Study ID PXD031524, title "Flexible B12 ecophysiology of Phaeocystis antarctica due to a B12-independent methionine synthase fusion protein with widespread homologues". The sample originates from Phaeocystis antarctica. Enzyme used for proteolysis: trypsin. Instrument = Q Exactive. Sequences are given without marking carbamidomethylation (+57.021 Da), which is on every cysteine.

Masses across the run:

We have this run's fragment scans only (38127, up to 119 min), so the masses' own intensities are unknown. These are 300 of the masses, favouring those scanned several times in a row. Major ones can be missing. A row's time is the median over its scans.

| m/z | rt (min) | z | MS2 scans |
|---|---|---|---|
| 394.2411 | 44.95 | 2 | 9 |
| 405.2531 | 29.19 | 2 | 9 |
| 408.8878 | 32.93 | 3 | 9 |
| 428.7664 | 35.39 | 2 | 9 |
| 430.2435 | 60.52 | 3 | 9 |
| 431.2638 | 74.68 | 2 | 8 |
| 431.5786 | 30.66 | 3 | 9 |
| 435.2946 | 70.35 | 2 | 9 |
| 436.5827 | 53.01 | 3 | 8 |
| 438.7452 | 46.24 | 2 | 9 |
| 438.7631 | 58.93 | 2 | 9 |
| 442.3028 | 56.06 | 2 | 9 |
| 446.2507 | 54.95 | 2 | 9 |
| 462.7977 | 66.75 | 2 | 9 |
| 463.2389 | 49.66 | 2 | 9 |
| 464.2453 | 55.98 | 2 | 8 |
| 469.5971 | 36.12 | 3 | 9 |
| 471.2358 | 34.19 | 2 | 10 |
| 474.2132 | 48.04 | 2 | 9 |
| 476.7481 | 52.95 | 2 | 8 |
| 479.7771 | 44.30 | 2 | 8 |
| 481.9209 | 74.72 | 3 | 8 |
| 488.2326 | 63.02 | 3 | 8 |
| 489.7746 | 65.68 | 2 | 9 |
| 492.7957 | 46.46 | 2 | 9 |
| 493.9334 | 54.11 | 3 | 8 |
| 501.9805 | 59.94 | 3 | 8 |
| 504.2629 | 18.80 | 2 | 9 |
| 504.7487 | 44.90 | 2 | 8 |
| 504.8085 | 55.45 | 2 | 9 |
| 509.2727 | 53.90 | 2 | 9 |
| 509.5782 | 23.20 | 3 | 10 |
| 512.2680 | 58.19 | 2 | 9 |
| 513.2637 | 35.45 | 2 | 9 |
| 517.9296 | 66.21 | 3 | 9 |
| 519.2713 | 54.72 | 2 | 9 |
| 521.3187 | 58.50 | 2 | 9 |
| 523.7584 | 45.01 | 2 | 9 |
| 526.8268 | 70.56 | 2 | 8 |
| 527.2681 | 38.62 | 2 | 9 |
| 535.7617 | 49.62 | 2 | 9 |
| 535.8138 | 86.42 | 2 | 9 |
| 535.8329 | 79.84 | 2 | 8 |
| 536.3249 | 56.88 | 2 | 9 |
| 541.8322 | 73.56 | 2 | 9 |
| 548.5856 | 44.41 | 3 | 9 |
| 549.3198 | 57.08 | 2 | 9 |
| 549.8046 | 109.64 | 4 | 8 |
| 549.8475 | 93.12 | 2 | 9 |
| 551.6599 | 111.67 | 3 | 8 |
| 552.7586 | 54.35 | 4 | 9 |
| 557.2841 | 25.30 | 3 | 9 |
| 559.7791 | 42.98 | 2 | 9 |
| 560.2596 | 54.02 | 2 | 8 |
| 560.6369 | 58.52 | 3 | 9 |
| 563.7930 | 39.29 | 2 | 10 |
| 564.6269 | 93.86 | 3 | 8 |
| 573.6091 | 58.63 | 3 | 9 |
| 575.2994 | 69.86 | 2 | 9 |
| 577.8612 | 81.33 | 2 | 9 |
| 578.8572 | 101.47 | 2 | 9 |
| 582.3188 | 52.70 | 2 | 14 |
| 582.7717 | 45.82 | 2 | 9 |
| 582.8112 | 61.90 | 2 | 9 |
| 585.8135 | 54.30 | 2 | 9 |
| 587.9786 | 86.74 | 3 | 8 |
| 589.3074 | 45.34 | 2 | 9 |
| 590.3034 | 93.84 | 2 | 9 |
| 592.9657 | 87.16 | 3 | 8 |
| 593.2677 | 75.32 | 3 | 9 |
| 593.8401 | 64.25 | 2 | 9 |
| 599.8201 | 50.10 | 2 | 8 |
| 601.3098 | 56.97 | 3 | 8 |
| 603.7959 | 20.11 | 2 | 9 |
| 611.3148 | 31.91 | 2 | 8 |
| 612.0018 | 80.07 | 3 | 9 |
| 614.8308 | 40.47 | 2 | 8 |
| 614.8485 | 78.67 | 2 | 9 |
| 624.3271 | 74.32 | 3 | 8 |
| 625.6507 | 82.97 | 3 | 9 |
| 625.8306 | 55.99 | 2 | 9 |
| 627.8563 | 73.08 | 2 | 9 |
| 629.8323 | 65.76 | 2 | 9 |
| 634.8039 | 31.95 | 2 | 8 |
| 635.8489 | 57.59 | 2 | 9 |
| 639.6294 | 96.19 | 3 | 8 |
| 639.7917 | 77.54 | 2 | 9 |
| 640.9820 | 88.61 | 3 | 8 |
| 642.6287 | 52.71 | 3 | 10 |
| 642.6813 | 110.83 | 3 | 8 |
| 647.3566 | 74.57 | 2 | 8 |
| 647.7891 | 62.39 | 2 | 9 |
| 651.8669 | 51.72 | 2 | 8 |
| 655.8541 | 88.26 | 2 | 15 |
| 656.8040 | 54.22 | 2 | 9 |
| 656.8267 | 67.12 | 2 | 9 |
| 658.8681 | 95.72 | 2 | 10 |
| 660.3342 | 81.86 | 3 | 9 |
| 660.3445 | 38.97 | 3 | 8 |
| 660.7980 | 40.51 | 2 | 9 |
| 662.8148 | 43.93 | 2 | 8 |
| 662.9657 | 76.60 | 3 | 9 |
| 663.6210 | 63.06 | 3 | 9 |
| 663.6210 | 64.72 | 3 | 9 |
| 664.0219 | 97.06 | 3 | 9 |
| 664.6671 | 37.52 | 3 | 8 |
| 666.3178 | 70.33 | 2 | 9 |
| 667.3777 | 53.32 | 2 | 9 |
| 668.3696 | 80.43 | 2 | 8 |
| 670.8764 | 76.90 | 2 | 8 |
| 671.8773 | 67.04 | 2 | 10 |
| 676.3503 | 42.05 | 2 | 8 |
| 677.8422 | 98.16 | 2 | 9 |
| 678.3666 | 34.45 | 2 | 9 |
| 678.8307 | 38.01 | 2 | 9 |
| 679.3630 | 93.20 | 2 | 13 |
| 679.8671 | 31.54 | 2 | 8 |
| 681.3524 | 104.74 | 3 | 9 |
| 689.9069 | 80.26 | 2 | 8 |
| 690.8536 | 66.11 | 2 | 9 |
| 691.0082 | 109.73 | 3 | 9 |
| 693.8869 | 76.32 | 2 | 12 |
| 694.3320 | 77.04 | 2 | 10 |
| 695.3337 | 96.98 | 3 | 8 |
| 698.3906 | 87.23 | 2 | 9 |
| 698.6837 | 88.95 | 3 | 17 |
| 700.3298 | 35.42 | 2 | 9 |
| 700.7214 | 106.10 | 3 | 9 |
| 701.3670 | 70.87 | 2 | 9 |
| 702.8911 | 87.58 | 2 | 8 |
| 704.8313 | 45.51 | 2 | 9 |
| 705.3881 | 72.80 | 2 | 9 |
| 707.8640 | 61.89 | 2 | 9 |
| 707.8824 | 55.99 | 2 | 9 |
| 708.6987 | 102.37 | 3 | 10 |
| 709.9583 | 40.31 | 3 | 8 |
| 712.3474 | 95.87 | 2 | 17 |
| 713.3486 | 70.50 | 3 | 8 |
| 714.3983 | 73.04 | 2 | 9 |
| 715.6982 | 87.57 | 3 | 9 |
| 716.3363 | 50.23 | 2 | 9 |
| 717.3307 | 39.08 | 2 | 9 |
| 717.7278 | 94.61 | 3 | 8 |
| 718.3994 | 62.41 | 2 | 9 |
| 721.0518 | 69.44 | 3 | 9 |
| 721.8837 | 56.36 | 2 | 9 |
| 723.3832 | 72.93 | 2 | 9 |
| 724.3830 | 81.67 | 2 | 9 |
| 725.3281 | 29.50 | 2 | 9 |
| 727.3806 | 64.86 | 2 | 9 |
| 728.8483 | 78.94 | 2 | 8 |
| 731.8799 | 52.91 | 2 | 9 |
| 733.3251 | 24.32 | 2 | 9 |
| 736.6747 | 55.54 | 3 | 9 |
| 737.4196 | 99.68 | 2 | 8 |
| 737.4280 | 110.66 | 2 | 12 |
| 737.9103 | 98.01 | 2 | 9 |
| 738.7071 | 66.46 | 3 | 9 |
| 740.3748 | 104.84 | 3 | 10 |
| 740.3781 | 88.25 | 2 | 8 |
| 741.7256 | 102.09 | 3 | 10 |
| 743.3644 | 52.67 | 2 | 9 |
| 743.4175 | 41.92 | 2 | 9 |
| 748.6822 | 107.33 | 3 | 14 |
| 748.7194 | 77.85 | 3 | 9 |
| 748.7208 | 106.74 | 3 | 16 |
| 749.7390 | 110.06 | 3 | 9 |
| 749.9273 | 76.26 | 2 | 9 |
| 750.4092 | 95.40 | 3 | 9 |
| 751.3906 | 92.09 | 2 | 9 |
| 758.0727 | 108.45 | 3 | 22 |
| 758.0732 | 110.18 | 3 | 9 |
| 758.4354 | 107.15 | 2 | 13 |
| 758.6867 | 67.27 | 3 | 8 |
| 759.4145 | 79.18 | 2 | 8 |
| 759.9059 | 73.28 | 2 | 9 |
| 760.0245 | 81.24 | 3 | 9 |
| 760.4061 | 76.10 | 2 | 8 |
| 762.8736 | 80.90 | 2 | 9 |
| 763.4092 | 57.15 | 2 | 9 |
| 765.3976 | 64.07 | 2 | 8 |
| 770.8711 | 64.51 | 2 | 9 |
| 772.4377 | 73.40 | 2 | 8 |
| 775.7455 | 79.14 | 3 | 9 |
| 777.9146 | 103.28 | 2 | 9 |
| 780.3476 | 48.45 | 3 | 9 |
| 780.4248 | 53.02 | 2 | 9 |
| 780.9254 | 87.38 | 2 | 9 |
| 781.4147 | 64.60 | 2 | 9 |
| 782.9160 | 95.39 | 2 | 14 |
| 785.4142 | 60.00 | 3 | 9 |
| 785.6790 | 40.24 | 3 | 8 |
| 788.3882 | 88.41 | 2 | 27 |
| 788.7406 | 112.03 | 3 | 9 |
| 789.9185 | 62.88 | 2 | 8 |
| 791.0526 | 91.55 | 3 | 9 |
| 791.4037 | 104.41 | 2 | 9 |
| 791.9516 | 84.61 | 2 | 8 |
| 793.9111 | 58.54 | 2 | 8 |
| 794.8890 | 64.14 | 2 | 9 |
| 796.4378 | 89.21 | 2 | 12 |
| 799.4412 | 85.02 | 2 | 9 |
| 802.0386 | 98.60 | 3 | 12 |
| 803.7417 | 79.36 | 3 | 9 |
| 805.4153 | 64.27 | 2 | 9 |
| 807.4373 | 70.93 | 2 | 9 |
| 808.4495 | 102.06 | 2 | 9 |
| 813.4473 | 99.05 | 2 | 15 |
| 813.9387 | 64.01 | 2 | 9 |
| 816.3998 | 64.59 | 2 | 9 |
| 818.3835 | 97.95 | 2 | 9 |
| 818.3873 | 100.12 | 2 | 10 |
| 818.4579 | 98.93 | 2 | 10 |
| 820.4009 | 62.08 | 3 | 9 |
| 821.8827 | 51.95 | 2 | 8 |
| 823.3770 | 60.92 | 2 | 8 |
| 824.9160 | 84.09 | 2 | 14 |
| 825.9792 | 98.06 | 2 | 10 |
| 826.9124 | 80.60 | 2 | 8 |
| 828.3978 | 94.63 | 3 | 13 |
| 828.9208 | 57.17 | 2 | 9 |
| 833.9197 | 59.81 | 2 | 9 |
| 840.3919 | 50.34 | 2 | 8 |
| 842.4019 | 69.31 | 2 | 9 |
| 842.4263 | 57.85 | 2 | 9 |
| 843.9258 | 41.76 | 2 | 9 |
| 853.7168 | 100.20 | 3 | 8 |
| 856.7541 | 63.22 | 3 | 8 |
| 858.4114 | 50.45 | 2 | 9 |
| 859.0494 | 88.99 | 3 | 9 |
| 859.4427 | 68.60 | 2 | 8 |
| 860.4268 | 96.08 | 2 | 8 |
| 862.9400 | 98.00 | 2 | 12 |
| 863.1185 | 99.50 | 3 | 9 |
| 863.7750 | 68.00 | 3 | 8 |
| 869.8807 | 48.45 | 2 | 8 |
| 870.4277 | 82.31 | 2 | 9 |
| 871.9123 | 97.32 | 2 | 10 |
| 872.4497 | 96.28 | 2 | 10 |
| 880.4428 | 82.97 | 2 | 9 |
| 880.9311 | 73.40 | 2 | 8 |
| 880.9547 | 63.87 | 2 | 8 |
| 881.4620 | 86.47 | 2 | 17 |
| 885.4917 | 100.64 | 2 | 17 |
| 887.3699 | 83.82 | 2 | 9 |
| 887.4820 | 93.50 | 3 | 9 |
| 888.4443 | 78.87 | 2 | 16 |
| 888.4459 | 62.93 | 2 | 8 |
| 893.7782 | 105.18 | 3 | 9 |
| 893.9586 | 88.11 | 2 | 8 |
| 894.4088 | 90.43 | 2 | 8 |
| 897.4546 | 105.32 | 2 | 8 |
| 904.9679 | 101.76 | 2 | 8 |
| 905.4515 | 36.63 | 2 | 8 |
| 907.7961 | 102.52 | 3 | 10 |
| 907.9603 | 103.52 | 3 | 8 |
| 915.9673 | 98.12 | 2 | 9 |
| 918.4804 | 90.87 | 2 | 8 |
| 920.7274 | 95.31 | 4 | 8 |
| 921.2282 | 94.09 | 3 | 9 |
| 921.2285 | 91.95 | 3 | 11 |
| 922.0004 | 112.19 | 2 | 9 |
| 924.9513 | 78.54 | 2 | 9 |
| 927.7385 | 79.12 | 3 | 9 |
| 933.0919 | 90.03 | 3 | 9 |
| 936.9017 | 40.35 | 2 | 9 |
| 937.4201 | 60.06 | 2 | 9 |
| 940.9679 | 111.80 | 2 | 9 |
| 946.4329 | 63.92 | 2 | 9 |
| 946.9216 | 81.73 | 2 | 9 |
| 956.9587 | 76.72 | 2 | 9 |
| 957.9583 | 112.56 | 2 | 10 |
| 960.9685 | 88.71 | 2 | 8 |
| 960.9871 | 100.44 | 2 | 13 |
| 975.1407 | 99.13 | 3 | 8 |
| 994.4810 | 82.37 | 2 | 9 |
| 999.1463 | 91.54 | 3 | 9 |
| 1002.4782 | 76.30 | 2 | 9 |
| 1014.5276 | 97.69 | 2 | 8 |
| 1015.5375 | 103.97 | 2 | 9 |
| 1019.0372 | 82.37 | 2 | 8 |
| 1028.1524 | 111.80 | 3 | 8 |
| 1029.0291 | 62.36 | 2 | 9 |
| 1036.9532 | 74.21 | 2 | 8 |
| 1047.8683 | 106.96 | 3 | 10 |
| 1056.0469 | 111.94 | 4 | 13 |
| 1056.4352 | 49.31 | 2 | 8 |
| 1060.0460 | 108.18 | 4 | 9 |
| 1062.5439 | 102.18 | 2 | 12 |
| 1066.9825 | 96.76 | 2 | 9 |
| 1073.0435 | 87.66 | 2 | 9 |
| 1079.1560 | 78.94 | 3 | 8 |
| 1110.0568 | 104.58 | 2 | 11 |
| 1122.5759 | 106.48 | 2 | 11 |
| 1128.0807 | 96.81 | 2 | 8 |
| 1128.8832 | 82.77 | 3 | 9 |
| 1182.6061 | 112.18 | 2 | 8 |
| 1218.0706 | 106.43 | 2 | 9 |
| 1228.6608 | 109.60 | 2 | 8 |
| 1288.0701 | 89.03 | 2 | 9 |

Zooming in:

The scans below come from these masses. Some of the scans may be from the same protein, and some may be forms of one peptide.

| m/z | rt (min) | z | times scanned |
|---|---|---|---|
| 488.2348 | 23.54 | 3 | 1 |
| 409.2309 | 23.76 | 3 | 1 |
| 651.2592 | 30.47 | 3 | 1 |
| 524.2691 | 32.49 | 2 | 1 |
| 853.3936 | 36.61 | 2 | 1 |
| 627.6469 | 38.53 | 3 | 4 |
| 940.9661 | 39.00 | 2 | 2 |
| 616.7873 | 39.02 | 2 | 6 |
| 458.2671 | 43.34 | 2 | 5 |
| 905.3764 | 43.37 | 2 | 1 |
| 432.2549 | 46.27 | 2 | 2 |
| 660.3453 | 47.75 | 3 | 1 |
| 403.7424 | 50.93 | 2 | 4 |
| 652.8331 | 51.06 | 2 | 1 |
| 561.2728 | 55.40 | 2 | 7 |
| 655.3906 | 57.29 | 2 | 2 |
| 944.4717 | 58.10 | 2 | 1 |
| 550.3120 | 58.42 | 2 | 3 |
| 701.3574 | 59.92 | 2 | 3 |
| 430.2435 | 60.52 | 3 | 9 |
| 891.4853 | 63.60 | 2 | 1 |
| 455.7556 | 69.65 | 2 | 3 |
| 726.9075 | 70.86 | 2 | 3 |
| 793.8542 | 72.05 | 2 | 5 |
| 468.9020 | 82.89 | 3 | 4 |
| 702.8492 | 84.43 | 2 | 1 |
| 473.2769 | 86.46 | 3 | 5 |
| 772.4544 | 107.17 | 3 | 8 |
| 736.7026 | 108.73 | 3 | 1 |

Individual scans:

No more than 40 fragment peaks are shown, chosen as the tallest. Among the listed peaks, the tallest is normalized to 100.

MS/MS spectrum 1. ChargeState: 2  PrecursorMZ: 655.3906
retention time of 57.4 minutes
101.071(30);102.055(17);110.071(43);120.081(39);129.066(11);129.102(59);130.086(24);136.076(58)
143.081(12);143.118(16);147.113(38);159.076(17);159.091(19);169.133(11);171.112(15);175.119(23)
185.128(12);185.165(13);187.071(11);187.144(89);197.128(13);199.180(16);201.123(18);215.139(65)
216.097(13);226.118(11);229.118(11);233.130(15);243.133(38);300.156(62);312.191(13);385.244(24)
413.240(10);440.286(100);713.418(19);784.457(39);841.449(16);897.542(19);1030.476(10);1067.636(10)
Best hit: LEGLIAATTPPVK - very high, 99%
Marked peaks:
102.06  Imm-E
129.10  y1-H2O
130.09  y1-NH3
147.11  y1
215.14  a2
243.13  b2
300.16  b3
385.24  a4
413.24  b4
440.29  y4
713.42  y7
784.46  y8
897.54  y9
1067.64  y11

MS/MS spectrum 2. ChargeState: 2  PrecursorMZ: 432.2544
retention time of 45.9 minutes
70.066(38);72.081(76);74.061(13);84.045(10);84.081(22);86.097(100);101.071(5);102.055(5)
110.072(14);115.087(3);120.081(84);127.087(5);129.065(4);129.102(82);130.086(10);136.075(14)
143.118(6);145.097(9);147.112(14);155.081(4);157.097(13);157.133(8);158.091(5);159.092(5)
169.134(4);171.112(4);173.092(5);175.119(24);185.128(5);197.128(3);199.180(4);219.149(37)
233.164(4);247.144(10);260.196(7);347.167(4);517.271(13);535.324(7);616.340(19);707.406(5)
Best hit: GVTAAGFLK - high, 95%
Marked peaks:
72.08  Imm-V
74.06  Imm-T
84.08  Imm-K-NH3
86.10  Imm-L/I
101.07  int. AG-CO
120.08  Imm-F
129.07  int. AG
129.10  a2
130.09  y1-NH3
145.10  int. TA-CO
147.11  y1
155.08  int. TA-H2O
157.10  b2
173.09  int. TA
260.20  y2
535.32  y5
707.41  y7

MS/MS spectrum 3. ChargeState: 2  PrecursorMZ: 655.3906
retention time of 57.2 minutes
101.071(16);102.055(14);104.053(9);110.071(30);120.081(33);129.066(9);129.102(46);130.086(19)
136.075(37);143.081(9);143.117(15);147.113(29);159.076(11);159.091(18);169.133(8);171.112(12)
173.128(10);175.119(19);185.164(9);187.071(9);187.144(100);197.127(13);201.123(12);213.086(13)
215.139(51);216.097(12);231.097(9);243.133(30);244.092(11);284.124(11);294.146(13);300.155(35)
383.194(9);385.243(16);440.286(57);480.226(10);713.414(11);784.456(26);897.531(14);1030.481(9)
The same precursor as scan 1 and at about the same time. Recurring here: scan 1's b2, b3, y1, y4, y7, y8 and y9.
Best hit: LEGLIAATTPPVK - very high, 99%
Marked peaks:
102.06  Imm-E
129.10  y1-H2O
130.09  y1-NH3
147.11  y1
215.14  a2
243.13  b2
300.16  b3
440.29  y4
713.41  y7
784.46  y8
897.53  y9

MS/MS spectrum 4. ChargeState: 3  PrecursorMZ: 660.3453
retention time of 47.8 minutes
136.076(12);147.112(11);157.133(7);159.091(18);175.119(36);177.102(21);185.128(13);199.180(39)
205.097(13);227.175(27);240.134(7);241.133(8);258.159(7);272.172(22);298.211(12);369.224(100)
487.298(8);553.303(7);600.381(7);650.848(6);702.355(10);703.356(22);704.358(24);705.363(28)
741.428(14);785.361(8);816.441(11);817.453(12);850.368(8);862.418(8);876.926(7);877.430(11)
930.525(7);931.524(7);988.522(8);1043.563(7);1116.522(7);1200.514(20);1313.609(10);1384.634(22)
Best hit: LIAISTEGVDRPDGADPPR - high, 90%
Marked peaks:
157.13  int. IA-CO
175.12  y1
185.13  int. IA
199.18  a2
227.18  b2
272.17  y2
298.21  b3
369.22  y3
704.36  b14-NH3 2+
876.93  y17 2+
877.43  y17 2+ isotope

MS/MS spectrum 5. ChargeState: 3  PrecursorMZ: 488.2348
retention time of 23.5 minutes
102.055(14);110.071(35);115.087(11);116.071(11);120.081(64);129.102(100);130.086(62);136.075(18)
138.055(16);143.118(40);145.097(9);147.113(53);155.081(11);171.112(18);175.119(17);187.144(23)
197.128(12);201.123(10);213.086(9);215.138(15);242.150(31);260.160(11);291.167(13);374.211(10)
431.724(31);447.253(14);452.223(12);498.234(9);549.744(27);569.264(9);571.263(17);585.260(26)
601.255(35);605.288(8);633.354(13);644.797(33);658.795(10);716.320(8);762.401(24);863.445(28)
Best hit: EREADDRPEAFK - high, 90%
Marked peaks:
102.06  a1
120.08  Imm-F
129.10  y1-H2O
130.09  y1-NH3
147.11  y1
374.21  y6 2+
431.72  y7 2+
498.23  int. DRPE
549.74  b9 2+
585.26  b10 2+
601.26  b5
658.80  b11 2+
Likely co-fragmented peptide: ITESVGVGSK (2+), giving b2 215.14, y3 291.17, y5 447.25, y7 633.35, y8 762.40, y9 863.45

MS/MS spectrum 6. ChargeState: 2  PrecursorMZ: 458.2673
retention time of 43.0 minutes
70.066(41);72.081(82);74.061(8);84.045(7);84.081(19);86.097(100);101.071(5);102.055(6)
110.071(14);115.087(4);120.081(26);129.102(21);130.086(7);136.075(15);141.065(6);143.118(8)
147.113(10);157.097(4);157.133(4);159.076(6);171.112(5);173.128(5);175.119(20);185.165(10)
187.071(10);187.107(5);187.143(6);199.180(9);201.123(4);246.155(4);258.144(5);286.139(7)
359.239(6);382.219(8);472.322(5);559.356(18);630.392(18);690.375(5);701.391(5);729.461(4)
Best hit: ADVASIIAR - very high, 99%
Marked peaks:
72.08  Imm-V
86.10  Imm-L/I
143.12  int. VA-CO
159.08  a2
171.11  int. VA
173.13  int. SI-CO
175.12  y1
187.07  b2
201.12  int. SI
246.16  y2
258.14  a3
286.14  b3
359.24  y3
472.32  y4
559.36  y5
630.39  y6
729.46  y7

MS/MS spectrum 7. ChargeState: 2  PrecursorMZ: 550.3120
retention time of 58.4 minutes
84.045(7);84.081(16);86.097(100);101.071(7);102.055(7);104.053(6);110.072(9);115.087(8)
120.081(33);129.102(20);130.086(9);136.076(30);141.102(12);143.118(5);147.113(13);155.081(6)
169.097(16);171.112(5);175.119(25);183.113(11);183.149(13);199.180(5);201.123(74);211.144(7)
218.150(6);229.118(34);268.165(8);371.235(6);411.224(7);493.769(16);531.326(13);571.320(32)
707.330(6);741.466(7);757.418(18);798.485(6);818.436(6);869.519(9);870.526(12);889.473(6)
Best hit: IPAVQEMLAK - very high, 99%
Marked peaks:
84.05  Imm-E-H2O
84.08  Imm-K-NH3
86.10  Imm-L/I
101.07  Imm-Q
102.06  Imm-E
104.05  Imm-M
129.10  y1-H2O
130.09  y1-NH3
141.10  int. PA-CO
143.12  int. AV-CO
147.11  y1
169.10  int. PA
171.11  int. AV
183.15  a2
201.12  y2-NH3
211.14  b2
218.15  y2
268.17  int. PAV
493.77  y9 2+
818.44  y7
889.47  y8

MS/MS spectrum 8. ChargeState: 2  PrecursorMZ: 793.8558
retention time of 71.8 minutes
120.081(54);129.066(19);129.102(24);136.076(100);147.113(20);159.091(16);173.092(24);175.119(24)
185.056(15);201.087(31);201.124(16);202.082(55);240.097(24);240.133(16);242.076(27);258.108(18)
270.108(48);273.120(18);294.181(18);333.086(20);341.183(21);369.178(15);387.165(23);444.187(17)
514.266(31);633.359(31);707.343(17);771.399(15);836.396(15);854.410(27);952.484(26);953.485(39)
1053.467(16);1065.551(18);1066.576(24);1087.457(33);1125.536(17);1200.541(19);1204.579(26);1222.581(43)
Best hit: EQFGAMCEPLFEK as its M+1 isotope - moderate, 80%
Marked peaks:
120.08  Imm-F
129.10  y1-H2O
147.11  y1
240.10  b2-H2O
258.11  b2
387.17  b3-H2O
444.19  b4-H2O
633.36  y5
1053.47  y8

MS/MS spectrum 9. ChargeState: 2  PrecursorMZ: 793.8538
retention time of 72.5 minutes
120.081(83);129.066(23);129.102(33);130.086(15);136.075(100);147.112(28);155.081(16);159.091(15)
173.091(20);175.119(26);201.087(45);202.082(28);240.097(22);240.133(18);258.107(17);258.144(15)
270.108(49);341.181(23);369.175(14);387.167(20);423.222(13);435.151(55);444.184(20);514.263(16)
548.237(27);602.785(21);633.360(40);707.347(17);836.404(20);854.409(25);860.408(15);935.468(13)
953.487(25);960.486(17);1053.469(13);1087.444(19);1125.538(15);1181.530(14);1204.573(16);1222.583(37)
Best hit: EQFGAMCEPLFEK as its M+1 isotope - very high, 99%
Marked peaks:
120.08  Imm-F
129.10  y1-H2O
130.09  y1-NH3
147.11  y1
240.10  b2-H2O
258.11  b2
258.14  y2-H2O
387.17  b3-H2O
423.22  y3
444.18  b4-H2O
633.36  y5
1053.47  y8
1181.53  y10

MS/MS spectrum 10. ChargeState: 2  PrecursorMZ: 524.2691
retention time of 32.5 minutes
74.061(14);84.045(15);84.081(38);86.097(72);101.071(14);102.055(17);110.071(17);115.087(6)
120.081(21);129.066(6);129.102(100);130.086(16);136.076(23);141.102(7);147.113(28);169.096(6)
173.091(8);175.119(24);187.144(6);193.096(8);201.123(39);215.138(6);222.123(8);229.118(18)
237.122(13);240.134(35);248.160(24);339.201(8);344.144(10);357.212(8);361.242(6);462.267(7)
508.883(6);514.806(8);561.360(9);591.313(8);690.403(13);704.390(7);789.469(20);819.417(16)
Best hit: VEDLELSSR - very high, 99%
Marked peaks:
84.05  Imm-E-H2O
86.10  Imm-L/I
102.06  Imm-E
175.12  y1
201.12  a2
229.12  b2
344.14  b3
462.27  y4
591.31  y5
704.39  y6
819.42  y7

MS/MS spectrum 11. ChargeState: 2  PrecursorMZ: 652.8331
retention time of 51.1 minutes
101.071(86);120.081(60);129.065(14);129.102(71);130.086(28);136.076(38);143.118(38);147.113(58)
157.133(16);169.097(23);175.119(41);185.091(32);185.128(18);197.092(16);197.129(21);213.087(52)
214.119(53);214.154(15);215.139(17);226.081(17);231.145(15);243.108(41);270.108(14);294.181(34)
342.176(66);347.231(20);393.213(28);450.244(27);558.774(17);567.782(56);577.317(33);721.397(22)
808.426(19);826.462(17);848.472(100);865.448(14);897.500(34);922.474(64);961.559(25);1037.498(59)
Best hit: GLPDGGSSAIFQR - very high, 99%
Marked peaks:
101.07  Imm-Q
120.08  Imm-F
143.12  a2
175.12  y1
270.11  int. PDG
450.24  y3
558.77  y11-H2O 2+
567.78  y11 2+
721.40  y6
808.43  y7
865.45  y8
922.47  y9
1037.50  y10

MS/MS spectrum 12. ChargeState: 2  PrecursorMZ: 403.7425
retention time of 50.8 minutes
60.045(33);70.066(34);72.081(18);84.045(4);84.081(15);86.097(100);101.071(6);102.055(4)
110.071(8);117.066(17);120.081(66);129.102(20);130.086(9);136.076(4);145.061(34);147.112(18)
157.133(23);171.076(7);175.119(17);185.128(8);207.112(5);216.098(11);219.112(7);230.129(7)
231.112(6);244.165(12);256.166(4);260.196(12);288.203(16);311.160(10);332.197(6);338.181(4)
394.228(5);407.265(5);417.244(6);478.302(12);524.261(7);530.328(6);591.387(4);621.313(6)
Best hit: SQALLFK - very low, 35% / NTLFAIK - very low, 20%
More than one peptide fits the precursor and some of the fragments.
Marked peaks (best match):
60.05  a1
84.05  Imm-Q-NH3
84.08  Imm-K-NH3
86.10  Imm-L/I
101.07  Imm-Q
120.08  Imm-F
129.10  y1-H2O
130.09  y1-NH3
147.11  y1
157.13  int. AL-CO
185.13  int. AL
216.10  b2
407.27  y3
591.39  y5

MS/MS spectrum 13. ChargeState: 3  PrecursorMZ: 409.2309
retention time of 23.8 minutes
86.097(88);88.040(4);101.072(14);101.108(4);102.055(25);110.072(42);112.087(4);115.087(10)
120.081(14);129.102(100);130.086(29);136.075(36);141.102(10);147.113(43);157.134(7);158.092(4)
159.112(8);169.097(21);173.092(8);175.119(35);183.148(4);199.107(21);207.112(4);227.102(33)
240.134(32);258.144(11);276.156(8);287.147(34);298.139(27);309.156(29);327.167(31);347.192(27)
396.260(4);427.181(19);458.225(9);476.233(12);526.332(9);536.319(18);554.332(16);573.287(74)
Best hit: KVPAASVPEAEK - very high, 99%
Marked peaks:
101.11  a1
102.06  Imm-E
129.10  y1-H2O
130.09  y1-NH3
147.11  y1
240.13  int. PAA
258.14  y2-H2O
276.16  y2
287.15  y5 2+
298.14  int. PEA
327.17  int. PAAS
347.19  y3
396.26  b4
427.18  int. PEAE
458.23  y4-H2O
476.23  y4
526.33  a6
536.32  b6-H2O
554.33  b6
573.29  y5

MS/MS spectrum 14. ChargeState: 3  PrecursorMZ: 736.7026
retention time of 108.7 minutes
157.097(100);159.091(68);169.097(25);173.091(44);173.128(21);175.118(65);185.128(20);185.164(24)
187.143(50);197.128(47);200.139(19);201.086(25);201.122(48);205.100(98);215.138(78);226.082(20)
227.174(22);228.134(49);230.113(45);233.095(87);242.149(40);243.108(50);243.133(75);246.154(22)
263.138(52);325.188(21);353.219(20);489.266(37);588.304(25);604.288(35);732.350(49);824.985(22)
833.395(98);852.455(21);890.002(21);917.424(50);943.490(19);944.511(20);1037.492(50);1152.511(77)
Best hit: TMLELLNQLDGFTQDDNIK - very high, 99%
Marked peaks:
205.10  a2
233.10  b2
489.27  y4
588.30  b5
604.29  y5
732.35  y6
833.40  y7
943.49  b8
1037.49  y9
1152.51  y10

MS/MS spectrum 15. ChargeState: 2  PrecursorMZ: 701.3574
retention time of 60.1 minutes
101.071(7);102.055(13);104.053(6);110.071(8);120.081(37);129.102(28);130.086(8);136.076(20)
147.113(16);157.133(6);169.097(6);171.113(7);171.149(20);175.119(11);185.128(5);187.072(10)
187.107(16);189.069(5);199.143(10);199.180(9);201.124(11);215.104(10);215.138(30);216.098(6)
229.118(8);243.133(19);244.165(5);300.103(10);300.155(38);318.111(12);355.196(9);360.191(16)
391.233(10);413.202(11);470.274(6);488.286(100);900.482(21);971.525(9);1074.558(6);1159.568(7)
Best hit: IEGMAPTVDPPFK - very high, 99%
Marked peaks:
102.06  Imm-E
104.05  Imm-M
120.08  Imm-F
129.10  y1-H2O
130.09  y1-NH3
147.11  y1
169.10  int. AP
187.07  int. EG
187.11  int. VD-CO
189.07  int. GM
201.12  int. TV
215.10  int. VD
215.14  a2
243.13  b2
300.10  int. EGM-H2O
300.16  b3
318.11  int. EGM
391.23  y3
413.20  int. PTVD
470.27  y4-H2O
488.29  y4
900.48  y8
971.53  y9

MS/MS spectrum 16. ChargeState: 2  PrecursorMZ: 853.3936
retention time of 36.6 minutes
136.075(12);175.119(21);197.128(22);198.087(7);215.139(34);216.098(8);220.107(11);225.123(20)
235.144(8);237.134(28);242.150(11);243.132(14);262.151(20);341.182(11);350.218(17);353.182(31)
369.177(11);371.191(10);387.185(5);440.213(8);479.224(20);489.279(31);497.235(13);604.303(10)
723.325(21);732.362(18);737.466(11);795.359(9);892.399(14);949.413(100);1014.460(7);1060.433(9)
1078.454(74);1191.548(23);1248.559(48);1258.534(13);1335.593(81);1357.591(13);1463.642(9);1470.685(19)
Best hit: ELQSGLEGCQDNLSR - very high, 99%
Marked peaks:
175.12  y1
198.09  int. QS-H2O
215.14  a2
216.10  int. QS
225.12  b2-H2O
242.15  int. LQ
243.13  b2
262.15  y2
353.18  b3-H2O
371.19  b3
387.19  int. SGLE
440.21  b4-H2O
489.28  y4
497.24  b5-H2O
604.30  y5
723.33  y13-H2O 2+
732.36  y6
892.40  y7
949.41  y8
1060.43  y9-H2O
1078.45  y9
1191.55  y10
1248.56  y11
1335.59  y12
1463.64  y13

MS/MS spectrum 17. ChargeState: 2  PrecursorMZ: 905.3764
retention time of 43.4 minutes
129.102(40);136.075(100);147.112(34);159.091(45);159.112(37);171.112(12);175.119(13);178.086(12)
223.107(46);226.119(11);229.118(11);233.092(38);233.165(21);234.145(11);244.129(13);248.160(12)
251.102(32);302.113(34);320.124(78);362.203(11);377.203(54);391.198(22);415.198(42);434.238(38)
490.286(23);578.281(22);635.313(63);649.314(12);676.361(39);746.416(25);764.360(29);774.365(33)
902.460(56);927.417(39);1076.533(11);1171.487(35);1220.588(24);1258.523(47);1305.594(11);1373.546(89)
Best hit: YSSVDSDEYEGQW[Oxidation]TK - very low, 35%
Marked peaks:
129.10  y1-H2O
136.08  Imm-Y
147.11  y1
159.09  Imm-W
223.11  a2
233.09  b2-H2O
248.16  y2
251.10  b2
320.12  b3-H2O
635.31  y5
764.36  y6
927.42  y7
1171.49  y9
1258.52  y10
1373.55  y11

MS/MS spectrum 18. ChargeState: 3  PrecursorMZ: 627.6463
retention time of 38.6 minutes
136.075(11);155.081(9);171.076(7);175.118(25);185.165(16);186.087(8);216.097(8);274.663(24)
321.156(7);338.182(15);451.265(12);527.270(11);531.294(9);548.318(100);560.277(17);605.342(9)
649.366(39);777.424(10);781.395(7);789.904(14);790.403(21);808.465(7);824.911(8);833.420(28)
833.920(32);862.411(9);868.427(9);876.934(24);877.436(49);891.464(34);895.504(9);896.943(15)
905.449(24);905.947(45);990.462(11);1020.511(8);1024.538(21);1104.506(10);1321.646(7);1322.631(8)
Best hit: AGSSTRPGFEGGQTPLYR - very high, 99%
Marked peaks:
136.08  Imm-Y
155.08  int. PG
175.12  y1
186.09  int. GQ
216.10  b3
274.66  y4 2+
321.16  y2-NH3
338.18  y2
451.27  y3
531.29  y4-NH3
548.32  y4
560.28  b6
649.37  y5
777.42  y6
781.40  y14-NH3 2+
789.90  y14 2+
790.40  y14 2+ isotope
824.91  y15-NH3 2+
833.42  y15 2+
833.92  y15 2+ isotope
868.43  y16-NH3 2+
876.93  y16 2+
877.44  y16 2+ isotope
891.46  y8
905.45  y17 2+
905.95  y17 2+ isotope
990.46  b10
1020.51  y9
1104.51  b12
1321.65  y12

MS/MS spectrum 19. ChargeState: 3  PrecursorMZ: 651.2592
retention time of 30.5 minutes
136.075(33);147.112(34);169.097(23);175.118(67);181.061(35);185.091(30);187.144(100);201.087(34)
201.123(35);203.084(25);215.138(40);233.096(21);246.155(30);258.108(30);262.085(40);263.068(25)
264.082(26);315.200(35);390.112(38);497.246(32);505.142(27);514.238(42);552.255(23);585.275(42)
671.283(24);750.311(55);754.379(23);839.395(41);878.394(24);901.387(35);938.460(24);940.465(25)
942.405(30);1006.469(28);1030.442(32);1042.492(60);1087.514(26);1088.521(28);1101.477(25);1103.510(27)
Best hit: EMM[Oxidation]DAQEAEANMAHSDR - moderate, 70% / EM[Oxidation]MDAQEAEANMAHSDR - very low, 20%
Positional isomers that this scan does not fully resolve.
Marked peaks (best match):
175.12  y1
233.10  a2
390.11  b3-H2O
505.14  b4-H2O
514.24  y4
585.28  y5
671.28  y12-NH3 2+
901.39  y8
1030.44  y9
1101.48  y10

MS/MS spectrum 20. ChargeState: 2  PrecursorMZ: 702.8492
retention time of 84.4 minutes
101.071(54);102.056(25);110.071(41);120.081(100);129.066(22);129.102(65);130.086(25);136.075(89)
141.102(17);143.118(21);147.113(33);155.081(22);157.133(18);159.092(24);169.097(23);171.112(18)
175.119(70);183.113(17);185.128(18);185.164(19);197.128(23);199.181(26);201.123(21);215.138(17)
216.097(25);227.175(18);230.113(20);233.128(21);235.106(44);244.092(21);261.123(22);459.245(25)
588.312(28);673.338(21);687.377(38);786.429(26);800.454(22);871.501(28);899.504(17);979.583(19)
Best hit: DFNELLVDHFR - very high, 99%
Marked peaks:
102.06  Imm-E
110.07  Imm-H
120.08  Imm-F
175.12  y1
235.11  a2
459.25  y3
673.34  y5
786.43  y6
899.50  y7
Likely co-fragmented peptide: AGDGTTTSTVLTQALVNEGLR (3+), giving b2 129.07, b3 244.09, y5 588.31, y6 687.38, y8 871.50

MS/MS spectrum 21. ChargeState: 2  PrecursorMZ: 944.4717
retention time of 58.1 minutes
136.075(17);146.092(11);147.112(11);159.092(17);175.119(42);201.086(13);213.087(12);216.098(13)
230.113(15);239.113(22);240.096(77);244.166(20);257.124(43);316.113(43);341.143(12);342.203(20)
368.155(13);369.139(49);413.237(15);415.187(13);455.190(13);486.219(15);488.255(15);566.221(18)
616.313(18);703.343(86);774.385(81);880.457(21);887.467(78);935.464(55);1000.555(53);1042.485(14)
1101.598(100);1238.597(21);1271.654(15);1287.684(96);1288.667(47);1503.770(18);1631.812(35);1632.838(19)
Best hit: QQESQWTLLASQQANR - very high, 99%
Marked peaks:
159.09  Imm-W
175.12  y1
216.10  int. SQ
239.11  b2-H2O
240.10  b2-NH3
257.12  b2
368.16  b3-H2O
369.14  b3-NH3
455.19  b4-H2O
488.26  y4
616.31  y5
703.34  y6
774.39  y7
887.47  y8
935.46  precursor-H2O 2+
1000.56  y9
1101.60  y10
1287.68  y11
1631.81  y14

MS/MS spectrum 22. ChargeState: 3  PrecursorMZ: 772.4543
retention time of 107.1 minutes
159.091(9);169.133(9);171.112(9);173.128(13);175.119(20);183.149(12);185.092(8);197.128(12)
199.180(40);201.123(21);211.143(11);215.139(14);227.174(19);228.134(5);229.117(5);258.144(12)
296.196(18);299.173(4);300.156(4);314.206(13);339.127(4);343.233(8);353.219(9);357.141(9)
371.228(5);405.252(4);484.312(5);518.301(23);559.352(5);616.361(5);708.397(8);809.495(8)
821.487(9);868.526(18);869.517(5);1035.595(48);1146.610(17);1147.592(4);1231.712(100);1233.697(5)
Best hit: IPAAVGGAALVGQLTQPLVVGLDR - high, 90%
Marked peaks:
175.12  y1
183.15  a2
211.14  b2
353.22  b4
708.40  b9
821.49  b10
868.53  y8

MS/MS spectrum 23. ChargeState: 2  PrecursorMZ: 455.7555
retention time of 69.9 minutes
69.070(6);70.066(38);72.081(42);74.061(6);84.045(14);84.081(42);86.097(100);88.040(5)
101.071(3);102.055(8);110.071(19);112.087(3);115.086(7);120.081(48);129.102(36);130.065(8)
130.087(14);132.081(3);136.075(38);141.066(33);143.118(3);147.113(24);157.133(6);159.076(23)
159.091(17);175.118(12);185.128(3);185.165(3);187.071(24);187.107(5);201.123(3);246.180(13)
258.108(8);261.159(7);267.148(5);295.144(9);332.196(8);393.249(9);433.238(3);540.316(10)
Best hit: ADALFFVK - very high, 99%
Marked peaks:
72.08  Imm-V
84.08  Imm-K-NH3
86.10  Imm-L/I
88.04  Imm-D
120.08  Imm-F
129.10  y1-H2O
130.09  y1-NH3
147.11  y1
157.13  int. AL-CO
159.08  a2
185.13  int. AL
187.07  b2
246.18  y2
258.11  b3
261.16  int. LF
267.15  int. FF-CO
295.14  int. FF
332.20  int. ALF
393.25  y3
540.32  y4

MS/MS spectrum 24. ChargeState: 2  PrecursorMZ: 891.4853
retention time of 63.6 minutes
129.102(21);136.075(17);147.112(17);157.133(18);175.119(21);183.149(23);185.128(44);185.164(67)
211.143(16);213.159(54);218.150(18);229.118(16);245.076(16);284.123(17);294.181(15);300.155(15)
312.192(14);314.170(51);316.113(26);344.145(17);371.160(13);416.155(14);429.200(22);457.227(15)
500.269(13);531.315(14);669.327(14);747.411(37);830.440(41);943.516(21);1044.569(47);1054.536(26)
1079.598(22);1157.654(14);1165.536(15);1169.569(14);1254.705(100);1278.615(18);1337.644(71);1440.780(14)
Best hit: LVEDAPITINNAALEAK - very high, 99%
Marked peaks:
129.10  y1-H2O
147.11  y1
157.13  int. AL-CO
183.15  int. PI-CO
185.13  int. AL
185.16  a2
211.14  int. PI
213.16  b2
218.15  y2
229.12  int. VE
245.08  int. ED
284.12  int. DAP
294.18  int. PIT-H2O
312.19  int. PIT
314.17  int. ALE
316.11  int. EDA
344.15  int. VED
457.23  b4
531.32  y5
830.44  y8
943.52  y9
1044.57  y10
1157.65  y11
1254.71  y12
1440.78  y14

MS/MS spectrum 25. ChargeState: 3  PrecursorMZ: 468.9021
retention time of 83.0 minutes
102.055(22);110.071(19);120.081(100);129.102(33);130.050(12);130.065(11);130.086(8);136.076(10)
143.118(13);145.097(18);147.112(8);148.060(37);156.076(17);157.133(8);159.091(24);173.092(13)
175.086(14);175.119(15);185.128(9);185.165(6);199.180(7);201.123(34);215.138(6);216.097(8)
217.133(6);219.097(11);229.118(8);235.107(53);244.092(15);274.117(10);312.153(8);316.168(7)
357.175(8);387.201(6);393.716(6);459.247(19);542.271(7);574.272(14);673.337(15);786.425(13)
Same neutral mass as scan 20, at another charge. Shared peaks include that scan's y1, y3, y5 and y6.
Best hit: DFNELLVDHFR - very high, 99%
Marked peaks:
102.06  Imm-E
110.07  Imm-H
120.08  Imm-F
175.12  y1
235.11  a2
357.18  int. NEL
393.72  y6 2+
459.25  y3
574.27  y4
673.34  y5
786.43  y6

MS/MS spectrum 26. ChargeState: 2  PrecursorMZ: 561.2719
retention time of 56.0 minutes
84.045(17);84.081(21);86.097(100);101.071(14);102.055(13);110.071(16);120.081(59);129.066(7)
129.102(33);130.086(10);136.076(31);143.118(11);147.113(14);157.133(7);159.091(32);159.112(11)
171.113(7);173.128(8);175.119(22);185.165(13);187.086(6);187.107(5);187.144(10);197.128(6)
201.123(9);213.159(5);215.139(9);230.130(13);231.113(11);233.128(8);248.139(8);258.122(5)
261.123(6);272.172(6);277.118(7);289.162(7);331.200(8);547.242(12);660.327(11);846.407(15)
Best hit: QFWIEENR - very high, 99%
Marked peaks:
84.05  Imm-E-H2O
86.10  Imm-L/I
101.07  a1
102.06  Imm-E
120.08  Imm-F
159.09  Imm-W
175.12  y1
248.14  a2
258.12  b2-H2O
289.16  y2
547.24  y4
660.33  y5
846.41  y6

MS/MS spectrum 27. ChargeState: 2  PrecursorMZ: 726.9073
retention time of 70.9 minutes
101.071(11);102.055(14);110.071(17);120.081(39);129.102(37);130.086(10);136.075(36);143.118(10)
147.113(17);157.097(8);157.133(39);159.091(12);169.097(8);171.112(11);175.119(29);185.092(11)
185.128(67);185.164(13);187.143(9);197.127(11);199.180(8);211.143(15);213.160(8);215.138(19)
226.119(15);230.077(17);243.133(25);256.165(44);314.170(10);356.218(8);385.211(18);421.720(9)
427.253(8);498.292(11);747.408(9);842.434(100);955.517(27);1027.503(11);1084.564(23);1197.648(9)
Best hit: LAALELPQEEALR - very high, 99%
Marked peaks:
101.07  Imm-Q
102.06  Imm-E
157.13  a2
175.12  y1
185.13  b2
211.14  int. LP
215.14  int. LE-CO
226.12  int. PQ
243.13  int. LE
256.17  b3
314.17  int. ALE
356.22  int. LEL
385.21  int. AALE
421.72  y7 2+
427.25  int. ALEL
498.29  b5
842.43  y7
955.52  y8
1084.56  y9
1197.65  y10

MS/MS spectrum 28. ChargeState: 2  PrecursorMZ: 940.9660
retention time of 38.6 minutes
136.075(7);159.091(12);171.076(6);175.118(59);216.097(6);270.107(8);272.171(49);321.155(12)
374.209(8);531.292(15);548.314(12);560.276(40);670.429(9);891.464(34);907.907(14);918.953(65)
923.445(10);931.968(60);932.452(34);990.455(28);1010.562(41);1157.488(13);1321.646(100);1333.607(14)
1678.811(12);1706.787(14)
Same neutral mass as scan 18, at another charge and at about the same time. Shared peaks include scan 18's b3, b6, b10, y1, y4, y8 and y12.
Best hit: AGSSTRPGFEGGQTPLYR - high, 90%
Marked peaks:
136.08  Imm-Y
175.12  y1
216.10  b3
321.16  y2-NH3
374.21  int. PLY
531.29  y4-NH3
548.31  y4
560.28  b6
891.46  y8
932.45  precursor-NH3 2+
990.46  b10
1321.65  y12
1333.61  b14

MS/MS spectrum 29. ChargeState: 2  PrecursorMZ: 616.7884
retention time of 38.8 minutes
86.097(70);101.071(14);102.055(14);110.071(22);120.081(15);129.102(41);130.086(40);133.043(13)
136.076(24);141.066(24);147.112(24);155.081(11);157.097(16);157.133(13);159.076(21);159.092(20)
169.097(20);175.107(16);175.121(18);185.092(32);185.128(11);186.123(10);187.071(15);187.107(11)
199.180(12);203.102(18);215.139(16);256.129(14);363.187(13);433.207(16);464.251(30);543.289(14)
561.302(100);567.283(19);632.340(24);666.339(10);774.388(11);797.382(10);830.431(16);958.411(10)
Best hit: TTACMVGFTDK as its M+2 isotope - high, 90%
Marked peaks:
120.08  Imm-F
129.10  y1-H2O
130.09  y1-NH3
133.04  Imm-C(cam)
147.11  y1
175.11  a2
185.09  b2-H2O
203.10  b2
256.13  b3-H2O
363.19  y3
567.28  y5
666.34  y6
797.38  y7

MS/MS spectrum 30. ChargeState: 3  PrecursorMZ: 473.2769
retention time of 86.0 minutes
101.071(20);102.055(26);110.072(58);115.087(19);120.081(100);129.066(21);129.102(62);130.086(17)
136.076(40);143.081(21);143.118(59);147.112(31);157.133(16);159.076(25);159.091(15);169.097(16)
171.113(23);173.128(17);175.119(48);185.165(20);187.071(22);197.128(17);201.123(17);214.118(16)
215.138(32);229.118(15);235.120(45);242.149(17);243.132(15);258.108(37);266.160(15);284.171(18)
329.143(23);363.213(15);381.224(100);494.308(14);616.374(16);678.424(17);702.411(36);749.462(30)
Best hit: AGLDAAAVAALLPHK - very high, 99%
Marked peaks:
101.07  a2
110.07  Imm-H
129.07  b2
129.10  y1-H2O
130.09  y1-NH3
147.11  y1
214.12  int. AAA
242.15  b3
258.11  int. DAA
266.16  y2-H2O
284.17  y2
329.14  int. DAAA
363.21  y3-H2O
381.22  y3
494.31  y4
678.42  y6
749.46  y7

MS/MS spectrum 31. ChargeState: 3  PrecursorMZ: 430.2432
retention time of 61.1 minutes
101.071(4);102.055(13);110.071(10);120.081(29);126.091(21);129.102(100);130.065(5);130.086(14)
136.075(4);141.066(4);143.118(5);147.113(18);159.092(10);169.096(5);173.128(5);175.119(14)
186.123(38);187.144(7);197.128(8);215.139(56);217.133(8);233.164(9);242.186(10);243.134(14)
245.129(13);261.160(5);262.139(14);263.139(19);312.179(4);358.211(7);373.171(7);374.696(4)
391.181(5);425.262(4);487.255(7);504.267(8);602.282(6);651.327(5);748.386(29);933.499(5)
Best hit: LELGKPFLEDK - very high, 99%
Marked peaks:
102.06  Imm-E
120.08  Imm-F
129.10  y1-H2O
130.09  y1-NH3
147.11  y1
215.14  a2
243.13  b2
262.14  y2
358.21  int. PFL
373.17  y3-H2O
374.70  y6 2+
391.18  y3
487.26  int. PFLE
504.27  y4
602.28  int. PFLED
651.33  y5
748.39  y6
933.50  y8

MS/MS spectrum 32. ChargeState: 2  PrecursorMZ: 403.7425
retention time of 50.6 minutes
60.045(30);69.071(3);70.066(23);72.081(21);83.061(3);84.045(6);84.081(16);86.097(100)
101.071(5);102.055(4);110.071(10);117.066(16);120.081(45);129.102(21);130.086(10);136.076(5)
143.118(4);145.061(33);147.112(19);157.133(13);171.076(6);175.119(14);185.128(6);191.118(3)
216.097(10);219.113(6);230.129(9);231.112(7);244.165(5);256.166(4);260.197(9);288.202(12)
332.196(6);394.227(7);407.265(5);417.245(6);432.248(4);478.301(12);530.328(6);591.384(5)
Best hit: SQALLFK - very low, 35% / NTLFAIK - very low, 20%
More than one peptide fits the precursor and some of the fragments.
Marked peaks (best match):
60.05  a1
84.05  Imm-Q-NH3
84.08  Imm-K-NH3
86.10  Imm-L/I
101.07  Imm-Q
120.08  Imm-F
129.10  y1-H2O
130.09  y1-NH3
147.11  y1
157.13  int. AL-CO
185.13  int. AL
216.10  b2
407.27  y3
591.38  y5

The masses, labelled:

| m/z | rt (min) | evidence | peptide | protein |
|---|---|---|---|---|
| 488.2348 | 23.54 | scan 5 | EREADDRPEAFK | Heat shock protein 70 (A0A7S0NFU7) |
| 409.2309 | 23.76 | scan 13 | KVPAASVPEAEK | peptidylprolyl isomerase (A0A7S0EE94) |
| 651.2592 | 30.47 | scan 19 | EMM[Oxidation]DAQEAEANMAHSDR (site uncertain) | Heat shock protein 70 (A0A7S0NFU7) |
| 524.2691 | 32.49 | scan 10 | VEDLELSSR | histidine kinase (A0A7S0I051) |
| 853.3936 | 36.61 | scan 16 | ELQSGLEGCQDNLSR | peptidylprolyl isomerase (A0A7S0EE94) |
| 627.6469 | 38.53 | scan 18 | AGSSTRPGFEGGQTPLYR | Large ribosomal subunit protein uL15/eL18 domain-containing protein (A0A7S0HXP0) |
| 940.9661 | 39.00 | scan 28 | AGSSTRPGFEGGQTPLYR | Large ribosomal subunit protein uL15/eL18 domain-containing protein (A0A7S0HXP0) |
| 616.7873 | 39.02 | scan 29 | TTACMVGFTDK as its M+2 isotope | Heat shock protein 70 (A0A7S0NFU7) |
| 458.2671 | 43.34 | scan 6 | ADVASIIAR | Heat shock protein 70 (A0A7S0NFU7) |
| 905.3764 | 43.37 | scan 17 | YSSVDSDEYEGQW[Oxidation]TK (only a guess) | MORN repeat-containing protein 5 (A0A7S0F4L2), if the peptide is right |
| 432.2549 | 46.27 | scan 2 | GVTAAGFLK | Cyclic nucleotide-binding domain-containing protein (A0A7S0I3P2) |
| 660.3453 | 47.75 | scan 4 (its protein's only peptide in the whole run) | LIAISTEGVDRPDGADPPR | NAD(P)-binding domain-containing protein (A0A7S0ND53) (rests on one peptide) |
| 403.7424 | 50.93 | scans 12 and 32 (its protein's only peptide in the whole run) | SQALLFK (only a guess) | Uncharacterized protein (A0A7S0HDT2), if the peptide is right (rests on one peptide) |
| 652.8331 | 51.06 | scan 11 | GLPDGGSSAIFQR | histidine kinase (A0A7S0I051) |
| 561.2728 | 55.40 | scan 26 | QFWIEENR | rpl21 |
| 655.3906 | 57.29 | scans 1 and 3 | LEGLIAATTPPVK | peptidylprolyl isomerase (A0A7S0EE94) |
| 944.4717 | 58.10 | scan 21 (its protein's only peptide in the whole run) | QQESQWTLLASQQANR | Uncharacterized protein (A0A7S0EXP5) (rests on one peptide) |
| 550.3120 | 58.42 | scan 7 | IPAVQEMLAK | Heat shock protein 70 (A0A7S0NFU7) |
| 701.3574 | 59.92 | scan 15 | IEGMAPTVDPPFK | Heat shock protein 70 (A0A7S0NFU7) |
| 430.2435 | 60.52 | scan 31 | LELGKPFLEDK | rpl21 |
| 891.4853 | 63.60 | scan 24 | LVEDAPITINNAALEAK | Arsenite methyltransferase (A0A7S0HEK3) |
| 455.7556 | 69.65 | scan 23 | ADALFFVK | Cyclic nucleotide-binding domain-containing protein (A0A7S0I3S2) |
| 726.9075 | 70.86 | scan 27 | LAALELPQEEALR | leucine--tRNA ligase (A0A7S0HDB7) |
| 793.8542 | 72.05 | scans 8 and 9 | EQFGAMCEPLFEK as its M+1 isotope | Heat shock protein 70 (A0A7S0NFU7) |
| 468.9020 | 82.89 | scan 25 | DFNELLVDHFR | Heat shock protein 70 (A0A7S0NFU7) |
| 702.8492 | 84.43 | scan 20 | DFNELLVDHFR | Heat shock protein 70 (A0A7S0NFU7) |
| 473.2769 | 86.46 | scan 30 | AGLDAAAVAALLPHK | Glucose-6-phosphate isomerase (A0A7S0ECF0) |
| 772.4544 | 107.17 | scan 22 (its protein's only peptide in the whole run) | IPAAVGGAALVGQLTQPLVVGLDR | Uncharacterized protein (A0A7S0F7V9) (rests on one peptide) |
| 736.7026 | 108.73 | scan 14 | TMLELLNQLDGFTQDDNIK | AAA+ ATPase domain-containing protein (A0A7S0HI73) |

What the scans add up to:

- Scans 1, 3, 13 and 16: 3 peptides of peptidylprolyl isomerase (PANT1444_LOCUS7498, A0A7S0EE94). These scans cover residues 97-111, 138-149 and 188-200 of its 422 residues.
- Scans 5, 6, 7, 9, 15, 19, 20, 25 and 29: 8 peptides of Heat shock protein 70 (PANT1444_LOCUS20574, A0A7S0NFU7). These scans cover residues 34-44, 232-242, 300-312, 343-352, 616-632, 703-723 and 772-784 of its 858 residues. Scan 8 may belong here too.
- Scans 10 and 11: 2 peptides of histidine kinase (PANT1444_LOCUS18853, A0A7S0I051). These scans cover residues 477-489 and 642-650 of its 802 residues.
- Scans 26 and 31: 2 peptides of Ribosomal protein L21 (rpl21, G9FIE2). These scans cover residues 13-20 and 49-59 of its 116 residues.